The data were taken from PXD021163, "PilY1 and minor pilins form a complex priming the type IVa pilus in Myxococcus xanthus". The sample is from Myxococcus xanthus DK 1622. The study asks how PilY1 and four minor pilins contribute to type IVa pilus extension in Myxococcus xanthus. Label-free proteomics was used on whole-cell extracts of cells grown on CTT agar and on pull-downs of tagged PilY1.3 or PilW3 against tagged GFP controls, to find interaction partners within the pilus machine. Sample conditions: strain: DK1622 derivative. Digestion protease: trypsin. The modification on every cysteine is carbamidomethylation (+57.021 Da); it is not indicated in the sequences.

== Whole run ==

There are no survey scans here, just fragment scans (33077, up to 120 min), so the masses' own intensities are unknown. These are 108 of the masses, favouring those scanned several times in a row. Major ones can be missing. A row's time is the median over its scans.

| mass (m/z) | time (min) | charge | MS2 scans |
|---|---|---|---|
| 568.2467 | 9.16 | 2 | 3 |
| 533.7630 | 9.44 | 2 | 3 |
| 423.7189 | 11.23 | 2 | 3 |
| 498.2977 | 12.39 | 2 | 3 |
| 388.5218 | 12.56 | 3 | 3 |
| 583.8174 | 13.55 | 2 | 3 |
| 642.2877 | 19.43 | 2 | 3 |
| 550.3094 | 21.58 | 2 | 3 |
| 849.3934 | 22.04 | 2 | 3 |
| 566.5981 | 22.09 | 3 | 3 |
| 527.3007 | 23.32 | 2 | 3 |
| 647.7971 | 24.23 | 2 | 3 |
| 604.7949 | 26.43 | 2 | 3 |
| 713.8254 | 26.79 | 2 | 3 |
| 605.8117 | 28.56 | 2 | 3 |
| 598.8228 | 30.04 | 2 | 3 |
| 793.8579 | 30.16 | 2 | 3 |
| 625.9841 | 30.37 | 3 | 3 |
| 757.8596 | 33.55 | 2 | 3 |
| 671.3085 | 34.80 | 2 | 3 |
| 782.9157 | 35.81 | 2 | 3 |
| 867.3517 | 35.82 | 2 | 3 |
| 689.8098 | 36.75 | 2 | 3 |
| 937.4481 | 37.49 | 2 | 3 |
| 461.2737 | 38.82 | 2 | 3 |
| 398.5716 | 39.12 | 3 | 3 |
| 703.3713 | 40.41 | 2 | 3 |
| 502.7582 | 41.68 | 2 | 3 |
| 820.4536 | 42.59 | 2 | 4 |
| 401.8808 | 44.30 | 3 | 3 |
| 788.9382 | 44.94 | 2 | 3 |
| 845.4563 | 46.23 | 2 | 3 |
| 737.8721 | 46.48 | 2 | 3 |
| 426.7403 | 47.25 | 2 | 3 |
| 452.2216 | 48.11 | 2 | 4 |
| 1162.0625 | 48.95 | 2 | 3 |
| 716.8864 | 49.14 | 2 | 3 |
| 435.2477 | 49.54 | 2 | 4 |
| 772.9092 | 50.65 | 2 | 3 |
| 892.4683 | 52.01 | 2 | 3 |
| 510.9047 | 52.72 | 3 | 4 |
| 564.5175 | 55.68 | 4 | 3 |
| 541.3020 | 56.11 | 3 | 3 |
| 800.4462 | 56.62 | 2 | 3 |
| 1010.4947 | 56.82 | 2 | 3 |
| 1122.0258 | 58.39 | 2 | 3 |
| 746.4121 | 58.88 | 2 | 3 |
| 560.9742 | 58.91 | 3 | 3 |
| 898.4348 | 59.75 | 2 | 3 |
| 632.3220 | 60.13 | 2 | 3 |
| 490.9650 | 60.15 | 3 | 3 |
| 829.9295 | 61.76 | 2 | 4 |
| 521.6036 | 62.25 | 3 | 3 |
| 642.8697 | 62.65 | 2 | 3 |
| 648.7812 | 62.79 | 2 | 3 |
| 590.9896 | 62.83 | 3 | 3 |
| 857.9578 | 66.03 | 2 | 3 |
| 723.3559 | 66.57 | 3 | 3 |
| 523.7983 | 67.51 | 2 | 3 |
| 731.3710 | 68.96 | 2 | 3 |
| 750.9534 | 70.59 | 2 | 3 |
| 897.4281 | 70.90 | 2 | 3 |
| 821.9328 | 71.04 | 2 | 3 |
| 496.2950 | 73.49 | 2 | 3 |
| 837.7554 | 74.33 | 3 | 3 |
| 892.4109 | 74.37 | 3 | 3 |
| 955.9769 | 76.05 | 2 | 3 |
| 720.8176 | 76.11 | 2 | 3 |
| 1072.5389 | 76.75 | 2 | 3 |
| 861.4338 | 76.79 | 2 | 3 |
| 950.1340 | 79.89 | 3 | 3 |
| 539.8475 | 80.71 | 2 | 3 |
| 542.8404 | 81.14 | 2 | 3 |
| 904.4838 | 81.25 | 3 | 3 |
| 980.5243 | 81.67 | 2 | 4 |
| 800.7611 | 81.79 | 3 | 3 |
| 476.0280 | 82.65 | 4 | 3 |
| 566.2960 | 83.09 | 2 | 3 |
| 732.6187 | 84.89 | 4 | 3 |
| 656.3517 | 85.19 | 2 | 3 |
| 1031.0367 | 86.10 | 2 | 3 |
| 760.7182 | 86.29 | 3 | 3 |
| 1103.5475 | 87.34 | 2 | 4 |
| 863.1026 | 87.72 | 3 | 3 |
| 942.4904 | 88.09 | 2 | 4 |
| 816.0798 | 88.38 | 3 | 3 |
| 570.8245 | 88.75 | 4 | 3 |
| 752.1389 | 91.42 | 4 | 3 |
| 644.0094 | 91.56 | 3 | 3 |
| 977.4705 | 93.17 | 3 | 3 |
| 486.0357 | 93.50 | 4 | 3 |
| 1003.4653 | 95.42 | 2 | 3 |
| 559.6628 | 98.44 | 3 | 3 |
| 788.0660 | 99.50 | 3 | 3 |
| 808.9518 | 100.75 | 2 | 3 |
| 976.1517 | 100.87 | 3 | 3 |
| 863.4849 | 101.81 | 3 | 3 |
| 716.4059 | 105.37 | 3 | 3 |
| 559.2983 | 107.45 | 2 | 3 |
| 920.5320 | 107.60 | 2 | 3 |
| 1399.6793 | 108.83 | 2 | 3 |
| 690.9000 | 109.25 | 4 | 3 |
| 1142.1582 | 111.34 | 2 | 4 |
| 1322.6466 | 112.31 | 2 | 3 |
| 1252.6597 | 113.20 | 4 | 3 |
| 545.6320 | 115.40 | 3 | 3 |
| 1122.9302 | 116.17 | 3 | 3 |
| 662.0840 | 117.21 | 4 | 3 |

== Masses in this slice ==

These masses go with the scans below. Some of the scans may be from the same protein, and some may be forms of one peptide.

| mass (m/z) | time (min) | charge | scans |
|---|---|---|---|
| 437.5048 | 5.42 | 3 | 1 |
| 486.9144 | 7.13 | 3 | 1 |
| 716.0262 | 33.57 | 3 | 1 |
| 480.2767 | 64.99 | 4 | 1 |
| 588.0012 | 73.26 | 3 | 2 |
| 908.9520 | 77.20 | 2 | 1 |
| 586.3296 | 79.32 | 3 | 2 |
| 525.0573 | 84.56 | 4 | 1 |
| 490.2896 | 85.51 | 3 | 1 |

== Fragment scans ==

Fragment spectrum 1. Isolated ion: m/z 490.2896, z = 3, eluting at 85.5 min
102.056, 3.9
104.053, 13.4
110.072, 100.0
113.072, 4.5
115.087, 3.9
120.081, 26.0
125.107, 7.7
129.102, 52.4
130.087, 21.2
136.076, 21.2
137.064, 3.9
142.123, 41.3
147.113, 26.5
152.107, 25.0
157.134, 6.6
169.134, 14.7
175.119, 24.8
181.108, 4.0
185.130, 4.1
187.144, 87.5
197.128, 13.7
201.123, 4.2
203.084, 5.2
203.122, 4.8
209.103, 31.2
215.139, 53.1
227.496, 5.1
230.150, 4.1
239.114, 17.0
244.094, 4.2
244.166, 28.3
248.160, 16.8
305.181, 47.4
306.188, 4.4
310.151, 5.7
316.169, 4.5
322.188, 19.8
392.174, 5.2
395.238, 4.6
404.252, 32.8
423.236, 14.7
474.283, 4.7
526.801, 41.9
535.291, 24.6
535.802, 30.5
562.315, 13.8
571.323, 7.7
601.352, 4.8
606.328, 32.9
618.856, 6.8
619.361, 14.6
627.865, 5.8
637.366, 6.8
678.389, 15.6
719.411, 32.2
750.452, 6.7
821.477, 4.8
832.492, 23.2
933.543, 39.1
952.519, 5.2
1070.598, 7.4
Fragment ions: 147.113 y(1) | 248.160 y(2) | 305.181 y(3) | 404.252 y(4) | 535.291 y(5) | 606.328 y(6) | 719.411 y(7) | 832.492 y(8) | 933.543 y(9) | 1070.598 y(10) | 535.802 y(10)²⁺ | 571.323 y(11)²⁺ | 627.865 y(12)²⁺ | 678.389 y(13)²⁺ | 215.139 b(2) | 637.366 b(6) | 750.452 b(7) | 129.102 y(1)-H2O | 130.087 y(1)-NH3 | 230.150 y(2)-H2O | 526.801 y(10)-H2O²⁺ | 562.315 y(11)-H2O²⁺ | 618.856 y(12)-H2O²⁺ | 197.128 b(2)-H2O | 619.361 b(6)-H2O | 187.144 a(2) | 157.134 int(LA-CO) | 181.108 int(AH-CO) | 185.130 int(LA) | 203.084 int(AM) | 209.103 int(AH) | 239.114 int(HT) | 310.151 int(AHT) | 316.169 int(LAM) | 322.188 int(LAH) | 423.236 int(TLAH) | 104.053 Imm-M | 110.072 Imm-H
Sequence: LTLAHTILAMVGTK (99%)
Source protein: Uncharacterized protein (MXAN_3716, Q1D621)

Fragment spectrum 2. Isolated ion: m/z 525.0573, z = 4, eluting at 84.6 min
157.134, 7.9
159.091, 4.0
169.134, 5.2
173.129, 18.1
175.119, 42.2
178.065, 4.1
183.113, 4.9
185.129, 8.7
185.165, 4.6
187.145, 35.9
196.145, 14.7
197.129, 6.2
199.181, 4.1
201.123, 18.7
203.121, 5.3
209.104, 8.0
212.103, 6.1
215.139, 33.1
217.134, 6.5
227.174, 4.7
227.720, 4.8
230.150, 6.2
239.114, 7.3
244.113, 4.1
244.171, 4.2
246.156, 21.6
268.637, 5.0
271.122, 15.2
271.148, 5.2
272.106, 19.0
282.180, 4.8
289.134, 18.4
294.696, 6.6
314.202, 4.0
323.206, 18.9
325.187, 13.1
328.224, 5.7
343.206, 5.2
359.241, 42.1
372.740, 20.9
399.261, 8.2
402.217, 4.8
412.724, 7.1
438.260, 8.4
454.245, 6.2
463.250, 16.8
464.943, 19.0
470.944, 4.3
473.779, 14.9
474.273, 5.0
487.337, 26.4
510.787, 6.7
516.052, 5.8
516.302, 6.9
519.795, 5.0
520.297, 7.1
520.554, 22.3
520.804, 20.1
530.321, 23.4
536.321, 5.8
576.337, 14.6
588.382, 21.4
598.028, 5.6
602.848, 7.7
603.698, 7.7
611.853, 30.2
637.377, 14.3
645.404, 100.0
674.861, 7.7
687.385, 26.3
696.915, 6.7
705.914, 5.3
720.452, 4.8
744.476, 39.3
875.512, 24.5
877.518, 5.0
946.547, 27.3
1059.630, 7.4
Fragment ions: 175.119 y(1) | 246.156 y(2) | 359.241 y(3) | 487.337 y(4) | 244.171 y(4)²⁺ | 588.382 y(5) | 294.696 y(5)²⁺ | 645.404 y(6) | 323.206 y(6)²⁺ | 744.476 y(7) | 372.740 y(7)²⁺ | 875.512 y(8) | 438.260 y(8)²⁺ | 946.547 y(9) | 473.779 y(9)²⁺ | 1059.630 y(10) | 530.321 y(10)²⁺ | 705.914 y(13)²⁺ | 470.944 y(13)³⁺ | 603.698 y(17)³⁺ | 289.134 b(2) | 402.217 b(3) | 687.385 b(6) | 412.724 b(7)²⁺ | 463.250 b(8)²⁺ | 519.795 b(9)²⁺ | 576.337 b(10)²⁺ | 611.853 b(11)²⁺ | 314.202 y(6)-H2O²⁺ | 696.915 y(13)-H2O²⁺ | 271.122 b(2)-H2O | 272.106 b(2)-NH3 | 454.245 b(8)-H2O²⁺ | 510.787 b(9)-H2O²⁺ | 602.848 b(11)-H2O²⁺ | 520.554 parent-H2O⁴⁺ | 520.804 parent-NH3⁴⁺ | 157.134 int(LA-CO) | 185.129 int(LA) | 187.145 int(LT-CO) | 197.129 int(LT-H2O) | 199.181 int(IL-CO) | 209.104 int(AH) | 215.139 int(LT) | 227.174 int(IL) | 230.150 int(TK) | 239.114 int(HT) | 328.224 int(LTL) | 399.261 int(LTLA)
Sequence: CKLTLAHTILAMVGTKIAR (99%)
Source protein: Uncharacterized protein (MXAN_3716, Q1D621)

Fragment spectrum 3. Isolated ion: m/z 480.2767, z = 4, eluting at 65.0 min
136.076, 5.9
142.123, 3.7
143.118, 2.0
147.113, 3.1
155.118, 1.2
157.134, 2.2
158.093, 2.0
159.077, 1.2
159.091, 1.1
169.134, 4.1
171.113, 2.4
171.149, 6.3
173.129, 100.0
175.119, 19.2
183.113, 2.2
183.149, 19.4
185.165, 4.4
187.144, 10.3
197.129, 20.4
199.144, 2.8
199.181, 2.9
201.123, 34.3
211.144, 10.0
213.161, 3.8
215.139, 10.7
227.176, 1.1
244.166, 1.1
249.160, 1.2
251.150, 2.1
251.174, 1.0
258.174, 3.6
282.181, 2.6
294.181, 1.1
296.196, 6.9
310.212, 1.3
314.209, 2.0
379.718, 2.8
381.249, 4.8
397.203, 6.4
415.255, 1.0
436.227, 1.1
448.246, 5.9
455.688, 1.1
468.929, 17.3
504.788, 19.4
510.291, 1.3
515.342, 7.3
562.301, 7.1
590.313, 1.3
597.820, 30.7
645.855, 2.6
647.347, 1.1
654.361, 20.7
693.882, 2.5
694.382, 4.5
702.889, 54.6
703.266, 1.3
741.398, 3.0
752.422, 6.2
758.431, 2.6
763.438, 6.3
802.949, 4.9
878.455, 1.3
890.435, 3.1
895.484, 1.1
Fragment ions: 175.119 y(1) | 515.342 y(4) | 258.174 y(4)²⁺ | 758.431 y(7) | 379.718 y(7)²⁺ | 895.484 y(8) | 448.246 y(8)²⁺ | 504.788 y(9)²⁺ | 562.301 y(10)²⁺ | 597.820 y(11)²⁺ | 654.361 y(12)²⁺ | 702.889 y(13)²⁺ | 468.929 y(13)³⁺ | 752.422 y(14)²⁺ | 802.949 y(15)²⁺ | 201.123 b(2) | 314.209 b(3) | 415.255 b(4) | 158.093 y(1)-NH3 | 741.398 y(7)-NH3 | 878.455 y(8)-NH3 | 645.855 y(12)-NH3²⁺ | 693.882 y(13)-H2O²⁺ | 694.382 y(13)-NH3²⁺ | 183.113 b(2)-H2O | 296.196 b(3)-H2O | 173.129 a(2) | 169.134 int(VP-CO) | 183.149 int(PL-CO) | 185.165 int(VI-CO) | 187.144 int(IT-CO) | 197.129 int(VP) | 211.144 int(PL) | 213.161 int(VI) | 215.139 int(IT) | 251.150 int(IH) | 282.181 int(PLA) | 310.212 int(VPL) | 381.249 int(VPLA) | 510.291 int(PLADI) | 647.347 int(PLADIH)
Sequence: TVITVPLADIHGADALRR (99%)
Source protein: Aspartokinase (MXAN_4877, Q1D2T9)

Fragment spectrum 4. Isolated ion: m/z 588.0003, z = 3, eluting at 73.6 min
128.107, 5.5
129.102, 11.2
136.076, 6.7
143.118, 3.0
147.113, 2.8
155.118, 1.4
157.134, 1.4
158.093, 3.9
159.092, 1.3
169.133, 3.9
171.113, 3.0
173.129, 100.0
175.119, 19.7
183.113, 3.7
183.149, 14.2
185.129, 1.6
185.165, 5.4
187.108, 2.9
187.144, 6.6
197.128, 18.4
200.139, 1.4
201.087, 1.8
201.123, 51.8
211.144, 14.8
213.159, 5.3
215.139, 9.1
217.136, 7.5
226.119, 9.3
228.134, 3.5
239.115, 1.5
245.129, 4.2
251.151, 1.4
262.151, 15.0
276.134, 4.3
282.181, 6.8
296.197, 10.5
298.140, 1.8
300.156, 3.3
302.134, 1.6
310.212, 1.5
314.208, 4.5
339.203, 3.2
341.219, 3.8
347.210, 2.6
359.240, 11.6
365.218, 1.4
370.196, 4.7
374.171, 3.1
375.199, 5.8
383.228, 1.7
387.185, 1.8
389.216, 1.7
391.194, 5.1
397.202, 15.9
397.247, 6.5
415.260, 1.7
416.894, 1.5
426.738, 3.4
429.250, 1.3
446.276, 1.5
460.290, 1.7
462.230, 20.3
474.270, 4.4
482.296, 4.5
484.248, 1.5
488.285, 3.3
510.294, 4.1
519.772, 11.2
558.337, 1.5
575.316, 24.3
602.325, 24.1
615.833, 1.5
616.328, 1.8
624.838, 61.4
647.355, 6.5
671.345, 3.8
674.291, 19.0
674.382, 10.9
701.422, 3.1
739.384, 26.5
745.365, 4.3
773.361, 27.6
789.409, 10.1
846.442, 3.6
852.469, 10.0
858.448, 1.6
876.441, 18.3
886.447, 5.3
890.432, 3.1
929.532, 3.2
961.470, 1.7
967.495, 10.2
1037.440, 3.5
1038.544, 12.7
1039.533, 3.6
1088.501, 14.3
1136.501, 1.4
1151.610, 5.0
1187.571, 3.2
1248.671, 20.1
Against scan 3, the neutral mass is about 156.10 Da lighter. Shared peaks include that scan's b(2), b(3) and y(1). Shifted by that mass, divided by the ion's charge: that scan's y(4) to 359.240 (y(3) here), y(7) to 602.325 (y(6) here), y(8) to 739.384 (y(7) here), y(8)²⁺ to 370.196 (y(7)²⁺ here), y(9)²⁺ to 426.738 (y(8)²⁺ here).
Fragment ions: 175.119 y(1) | 359.240 y(3) | 474.270 y(4) | 602.325 y(6) | 739.384 y(7) | 370.196 y(7)²⁺ | 852.469 y(8) | 426.738 y(8)²⁺ | 967.495 y(9) | 484.248 y(9)²⁺ | 519.772 y(10)²⁺ | 1151.610 y(11) | 1248.671 y(12) | 624.838 y(12)²⁺ | 201.123 b(2) | 314.208 b(3) | 158.093 y(1)-NH3 | 615.833 y(12)-H2O²⁺ | 616.328 y(12)-NH3²⁺ | 183.113 b(2)-H2O | 296.197 b(3)-H2O | 397.247 b(4)-H2O | 173.129 a(2) | 157.134 int(LA-CO) | 169.133 int(VP-CO) | 183.149 int(PL-CO) | 185.129 int(LA) | 185.165 int(VI-CO) | 187.144 int(IT-CO) | 197.128 int(VP) | 211.144 int(PL) | 213.159 int(VI) | 215.139 int(IT) | 251.151 int(IH) | 282.181 int(PLA) | 300.156 int(LAD) | 310.212 int(VPL) | 510.294 int(PLADI) | 647.355 int(PLADIH)
Sequence: TVITVPLADIHGADALR (99%)
Source protein: Aspartokinase (MXAN_4877, Q1D2T9)

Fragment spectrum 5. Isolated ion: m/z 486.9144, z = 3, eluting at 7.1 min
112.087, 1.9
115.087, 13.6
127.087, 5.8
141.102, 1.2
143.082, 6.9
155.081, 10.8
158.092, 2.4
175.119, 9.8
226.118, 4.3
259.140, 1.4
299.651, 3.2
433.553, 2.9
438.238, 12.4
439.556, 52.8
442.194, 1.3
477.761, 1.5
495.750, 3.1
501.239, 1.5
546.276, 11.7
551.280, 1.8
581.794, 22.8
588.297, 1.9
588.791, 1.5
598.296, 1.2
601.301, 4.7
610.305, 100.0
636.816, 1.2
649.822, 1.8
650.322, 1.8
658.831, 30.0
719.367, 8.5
Fragment ions: 175.119 y(1) | 551.280 y(5) | 719.367 y(7) | 438.238 y(8)²⁺ | 495.750 y(9)²⁺ | 546.276 y(10)²⁺ | 581.794 y(11)²⁺ | 610.305 y(12)²⁺ | 658.831 y(13)²⁺ | 439.556 y(13)³⁺ | 143.082 b(2) | 158.092 y(1)-NH3 | 259.140 y(2)-NH3 | 601.301 y(12)-H2O²⁺ | 649.822 y(13)-H2O²⁺ | 650.322 y(13)-NH3²⁺ | 115.087 a(2) | 127.087 int(PG-CO) | 155.081 int(PG) | 226.118 int(APG) | 442.194 int(PGATD) | 598.296 int(PGATDR) | 112.087 Imm-R-NH3
Sequence: AAPGATDRPASSTTR (99%)
Source protein: Uncharacterized protein (MXAN_3716, Q1D621)

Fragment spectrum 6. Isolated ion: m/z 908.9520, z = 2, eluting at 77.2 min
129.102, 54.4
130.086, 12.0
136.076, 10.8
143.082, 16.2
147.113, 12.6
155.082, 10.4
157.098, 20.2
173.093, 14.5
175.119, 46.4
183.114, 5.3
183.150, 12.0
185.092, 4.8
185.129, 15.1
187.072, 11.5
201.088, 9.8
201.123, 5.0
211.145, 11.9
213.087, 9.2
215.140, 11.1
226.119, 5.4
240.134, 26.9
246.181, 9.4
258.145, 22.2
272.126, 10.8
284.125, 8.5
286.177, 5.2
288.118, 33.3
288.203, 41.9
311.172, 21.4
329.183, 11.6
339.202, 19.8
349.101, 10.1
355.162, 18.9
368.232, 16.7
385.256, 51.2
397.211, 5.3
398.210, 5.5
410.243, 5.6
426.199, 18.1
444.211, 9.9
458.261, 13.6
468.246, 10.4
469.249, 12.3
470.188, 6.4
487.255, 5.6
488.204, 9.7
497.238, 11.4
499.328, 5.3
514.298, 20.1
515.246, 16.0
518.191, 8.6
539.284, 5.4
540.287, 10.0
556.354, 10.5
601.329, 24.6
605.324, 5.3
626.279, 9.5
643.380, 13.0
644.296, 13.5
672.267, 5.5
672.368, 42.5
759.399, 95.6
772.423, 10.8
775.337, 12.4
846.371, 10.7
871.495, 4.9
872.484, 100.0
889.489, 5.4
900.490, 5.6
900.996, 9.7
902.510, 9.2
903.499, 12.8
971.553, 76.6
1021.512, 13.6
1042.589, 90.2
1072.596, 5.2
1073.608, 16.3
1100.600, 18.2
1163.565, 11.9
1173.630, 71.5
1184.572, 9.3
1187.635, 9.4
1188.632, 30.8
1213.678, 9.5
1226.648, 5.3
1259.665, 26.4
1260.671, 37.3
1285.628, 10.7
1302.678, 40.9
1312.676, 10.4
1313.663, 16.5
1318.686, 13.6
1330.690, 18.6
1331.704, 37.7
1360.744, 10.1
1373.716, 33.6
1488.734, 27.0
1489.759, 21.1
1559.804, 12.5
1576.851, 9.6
Fragment ions: 175.119 y(1) | 288.203 y(2) | 385.256 y(3) | 514.298 y(4) | 601.329 y(5) | 672.368 y(6) | 759.399 y(7) | 872.484 y(8) | 971.553 y(9) | 1042.589 y(10) | 1173.630 y(11) | 1302.678 y(12) | 1373.716 y(13) | 1488.734 y(14) | 157.098 b(2) | 258.145 b(3) | 329.183 b(4) | 444.211 b(5) | 515.246 b(6) | 775.337 b(8) | 846.371 b(9) | 368.232 y(3)-NH3 | 240.134 b(3)-H2O | 311.172 b(4)-H2O | 426.199 b(5)-H2O | 497.238 b(6)-H2O | 626.279 b(7)-H2O | 129.102 a(2) | 155.082 int(TA-H2O) | 173.093 int(TA) | 183.114 int(VT-H2O) | 183.150 int(PI-CO) | 187.072 int(AD) | 201.088 int(AE) | 201.123 int(VT) | 211.145 int(PI) | 288.118 int(TAD)
Sequence: GVTADAEMAVLSASEPIR (90%)
Source protein: Aspartokinase (MXAN_4877, Q1D2T9)

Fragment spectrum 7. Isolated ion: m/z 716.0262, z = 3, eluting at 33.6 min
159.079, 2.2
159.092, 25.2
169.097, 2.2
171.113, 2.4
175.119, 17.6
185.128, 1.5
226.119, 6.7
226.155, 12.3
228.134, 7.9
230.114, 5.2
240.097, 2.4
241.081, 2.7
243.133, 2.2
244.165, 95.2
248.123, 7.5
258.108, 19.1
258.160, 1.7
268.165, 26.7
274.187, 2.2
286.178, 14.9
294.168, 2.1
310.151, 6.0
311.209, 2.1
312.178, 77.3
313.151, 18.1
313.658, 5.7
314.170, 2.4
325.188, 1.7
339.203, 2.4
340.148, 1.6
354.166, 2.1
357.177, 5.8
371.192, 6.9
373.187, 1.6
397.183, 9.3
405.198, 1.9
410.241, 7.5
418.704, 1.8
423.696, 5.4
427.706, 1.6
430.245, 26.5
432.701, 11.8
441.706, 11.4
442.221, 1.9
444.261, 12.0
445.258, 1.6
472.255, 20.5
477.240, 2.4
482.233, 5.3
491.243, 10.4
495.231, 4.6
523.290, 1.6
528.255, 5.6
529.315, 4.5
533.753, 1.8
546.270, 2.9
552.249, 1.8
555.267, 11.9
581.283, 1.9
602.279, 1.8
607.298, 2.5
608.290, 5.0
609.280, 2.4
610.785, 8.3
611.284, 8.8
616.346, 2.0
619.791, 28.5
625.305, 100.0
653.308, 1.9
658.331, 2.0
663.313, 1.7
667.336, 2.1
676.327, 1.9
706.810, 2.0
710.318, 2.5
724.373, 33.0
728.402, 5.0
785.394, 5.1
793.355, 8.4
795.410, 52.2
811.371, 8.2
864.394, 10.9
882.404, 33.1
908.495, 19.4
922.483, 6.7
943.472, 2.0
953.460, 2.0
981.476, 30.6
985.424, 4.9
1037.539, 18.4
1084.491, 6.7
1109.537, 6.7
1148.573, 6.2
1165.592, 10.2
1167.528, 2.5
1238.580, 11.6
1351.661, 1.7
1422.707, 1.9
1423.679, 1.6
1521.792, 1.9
Fragment ions: 175.119 y(1) | 312.178 y(2) | 528.255 y(4) | 625.305 y(5) | 313.151 y(5)²⁺ | 724.373 y(6) | 795.410 y(7) | 908.495 y(8) | 1037.539 y(9) | 1165.592 y(10) | 310.151 b(3) | 495.231 b(5) | 248.123 b(5)²⁺ | 552.249 b(6) | 653.308 b(7) | 710.318 b(8) | 811.371 b(9) | 882.404 b(10) | 441.706 b(10)²⁺ | 981.476 b(11) | 491.243 b(11)²⁺ | 1109.537 b(12) | 555.267 b(12)²⁺ | 1238.580 b(13) | 619.791 b(13)²⁺ | 1351.661 b(14) | 676.327 b(14)²⁺ | 1422.707 b(15) | 294.168 y(2)-H2O | 607.298 y(5)-H2O | 1148.573 y(10)-NH3 | 793.355 b(9)-H2O | 397.183 b(9)-H2O²⁺ | 864.394 b(10)-H2O | 432.701 b(10)-H2O²⁺ | 482.233 b(11)-H2O²⁺ | 546.270 b(12)-H2O²⁺ | 610.785 b(13)-H2O²⁺ | 611.284 b(13)-NH3²⁺ | 667.336 b(14)-H2O²⁺ | 171.113 int(AV) | 185.128 int(LA) | 228.134 int(VQ) | 230.114 int(GTA) | 240.097 int(QE-H2O) | 243.133 int(EL) | 258.108 int(QE) | 268.165 int(AVP) | 314.170 int(ELA) | 357.177 int(VQE) | 371.192 int(QEL)
Sequence: TAHGQGTGTAVQELAVPTDHR (99%)
Source protein: Aspartokinase (MXAN_4877, Q1D2T9)

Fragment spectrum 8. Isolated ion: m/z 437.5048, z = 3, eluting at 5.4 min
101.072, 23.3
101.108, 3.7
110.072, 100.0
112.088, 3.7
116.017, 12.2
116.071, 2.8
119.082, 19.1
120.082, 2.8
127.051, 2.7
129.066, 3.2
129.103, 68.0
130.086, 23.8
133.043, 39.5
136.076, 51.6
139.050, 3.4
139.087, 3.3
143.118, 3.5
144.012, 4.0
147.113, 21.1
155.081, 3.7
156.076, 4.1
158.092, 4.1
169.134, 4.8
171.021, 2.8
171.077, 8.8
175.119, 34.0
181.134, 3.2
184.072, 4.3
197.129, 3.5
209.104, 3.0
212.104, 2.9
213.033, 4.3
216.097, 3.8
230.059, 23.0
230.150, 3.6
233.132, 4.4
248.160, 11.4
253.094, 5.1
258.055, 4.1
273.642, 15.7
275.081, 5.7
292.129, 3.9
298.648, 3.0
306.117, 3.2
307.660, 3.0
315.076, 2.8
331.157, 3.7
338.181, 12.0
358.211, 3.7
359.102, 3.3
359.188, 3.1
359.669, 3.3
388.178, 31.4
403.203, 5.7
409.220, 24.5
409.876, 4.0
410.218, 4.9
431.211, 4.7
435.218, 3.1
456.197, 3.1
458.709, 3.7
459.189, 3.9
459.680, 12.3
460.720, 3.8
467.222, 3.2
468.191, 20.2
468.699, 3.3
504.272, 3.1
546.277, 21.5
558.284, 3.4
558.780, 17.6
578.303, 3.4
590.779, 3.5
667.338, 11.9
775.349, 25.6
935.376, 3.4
Fragment ions: 175.119 y(1) | 338.181 y(2) | 409.220 y(3) | 546.277 y(4) | 273.642 y(4)²⁺ | 331.157 y(5)²⁺ | 359.669 y(6)²⁺ | 775.349 y(7) | 388.178 y(7)²⁺ | 935.376 y(8) | 468.191 y(8)²⁺ | 275.081 b(2) | 158.092 y(1)-NH3 | 459.189 y(8)-H2O²⁺ | 459.680 y(8)-NH3²⁺ | 258.055 b(2)-NH3 | 359.102 b(3)-NH3 | 133.043 a(1) | 209.104 int(HA) | 216.097 int(NT) | 253.094 int(DH) | 110.072 Imm-H | 112.088 Imm-R-NH3 | 136.076 Imm-Y
Sequence: CNTCGGDHAYR (99%)
Source protein: Uncharacterized protein (MXAN_3716, Q1D621)

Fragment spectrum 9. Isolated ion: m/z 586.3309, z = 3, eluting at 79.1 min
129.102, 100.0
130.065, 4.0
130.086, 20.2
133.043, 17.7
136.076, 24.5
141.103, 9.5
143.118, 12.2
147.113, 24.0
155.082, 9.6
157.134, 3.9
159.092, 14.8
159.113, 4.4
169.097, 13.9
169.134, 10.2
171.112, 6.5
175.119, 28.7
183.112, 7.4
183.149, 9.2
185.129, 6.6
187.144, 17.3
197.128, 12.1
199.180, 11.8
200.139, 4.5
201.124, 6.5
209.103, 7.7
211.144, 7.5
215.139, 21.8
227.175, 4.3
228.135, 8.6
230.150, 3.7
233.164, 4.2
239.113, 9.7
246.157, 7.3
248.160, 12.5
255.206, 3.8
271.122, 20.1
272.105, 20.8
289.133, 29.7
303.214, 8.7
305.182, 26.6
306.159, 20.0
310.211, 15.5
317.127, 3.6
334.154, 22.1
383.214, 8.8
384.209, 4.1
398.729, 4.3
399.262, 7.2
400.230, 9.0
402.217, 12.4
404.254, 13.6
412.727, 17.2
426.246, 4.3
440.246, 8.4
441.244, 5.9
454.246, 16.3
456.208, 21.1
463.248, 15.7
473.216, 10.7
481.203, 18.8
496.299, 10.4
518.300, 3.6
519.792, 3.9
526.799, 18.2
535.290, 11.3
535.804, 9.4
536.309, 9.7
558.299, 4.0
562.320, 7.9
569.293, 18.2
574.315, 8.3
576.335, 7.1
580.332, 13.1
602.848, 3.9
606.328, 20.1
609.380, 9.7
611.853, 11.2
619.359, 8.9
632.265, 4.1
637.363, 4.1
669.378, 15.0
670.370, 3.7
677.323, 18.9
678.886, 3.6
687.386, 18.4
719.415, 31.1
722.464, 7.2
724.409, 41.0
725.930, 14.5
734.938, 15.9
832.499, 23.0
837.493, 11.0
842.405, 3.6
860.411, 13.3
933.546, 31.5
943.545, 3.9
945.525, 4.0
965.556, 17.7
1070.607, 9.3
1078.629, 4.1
Compared with scan 1, this peptide measures about 288.12 Da heavier. Recurring here: scan 1's y(4), y(5), y(6), y(7), y(8), y(9), y(10) and y(10)²⁺.
Fragment ions: 147.113 y(1) | 248.160 y(2) | 305.182 y(3) | 404.254 y(4) | 535.290 y(5) | 606.328 y(6) | 719.415 y(7) | 832.499 y(8) | 933.546 y(9) | 1070.607 y(10) | 535.804 y(10)²⁺ | 734.938 y(14)²⁺ | 289.133 b(2) | 402.217 b(3) | 687.386 b(6) | 412.727 b(7)²⁺ | 463.248 b(8)²⁺ | 519.792 b(9)²⁺ | 576.335 b(10)²⁺ | 611.853 b(11)²⁺ | 129.102 y(1)-H2O | 130.086 y(1)-NH3 | 230.150 y(2)-H2O | 526.799 y(10)-H2O²⁺ | 562.320 y(11)-H2O²⁺ | 619.359 y(12)-NH3²⁺ | 725.930 y(14)-H2O²⁺ | 271.122 b(2)-H2O | 272.105 b(2)-NH3 | 384.209 b(3)-H2O | 669.378 b(6)-H2O | 454.246 b(8)-H2O²⁺ | 602.848 b(11)-H2O²⁺ | 133.043 a(1) | 580.332 parent-H2O³⁺ | 157.134 int(LA-CO) | 185.129 int(LA) | 187.144 int(LT-CO) | 197.128 int(LT-H2O) | 199.180 int(IL-CO) | 209.103 int(AH) | 215.139 int(LT) | 227.175 int(IL) | 239.113 int(HT) | 399.262 int(LTLA) | 536.309 y(10)²⁺ isotope
Sequence: CKLTLAHTILAMVGTK (99%)
Source protein: Uncharacterized protein (MXAN_3716, Q1D621)

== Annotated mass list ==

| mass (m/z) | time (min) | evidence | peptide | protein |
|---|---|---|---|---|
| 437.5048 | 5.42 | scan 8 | CNTCGGDHAYR | Uncharacterized protein (Q1D621) |
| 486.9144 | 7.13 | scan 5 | AAPGATDRPASSTTR | Uncharacterized protein (Q1D621) |
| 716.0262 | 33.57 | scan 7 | TAHGQGTGTAVQELAVPTDHR | Aspartokinase (Q1D2T9) |
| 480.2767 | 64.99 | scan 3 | TVITVPLADIHGADALRR | Aspartokinase (Q1D2T9) |
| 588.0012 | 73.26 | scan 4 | TVITVPLADIHGADALR | Aspartokinase (Q1D2T9) |
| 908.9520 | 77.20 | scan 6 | GVTADAEMAVLSASEPIR | Aspartokinase (Q1D2T9) |
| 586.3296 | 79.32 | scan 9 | CKLTLAHTILAMVGTK | Uncharacterized protein (Q1D621) |
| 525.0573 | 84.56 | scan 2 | CKLTLAHTILAMVGTKIAR | Uncharacterized protein (Q1D621) |
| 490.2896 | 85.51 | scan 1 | LTLAHTILAMVGTK | Uncharacterized protein (Q1D621) |

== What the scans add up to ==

- Scans 1, 2, 5, 8 and 9: 5 peptides of Uncharacterized protein (MXAN_3716, Q1D621). These scans cover residues 62-80 and 83-108 of its 237 residues.
- Scans 3, 4, 6 and 7: 4 peptides of Aspartokinase (MXAN_4877, Q1D2T9). These scans cover residues 230-250, 253-270 and 300-317 of its 397 residues.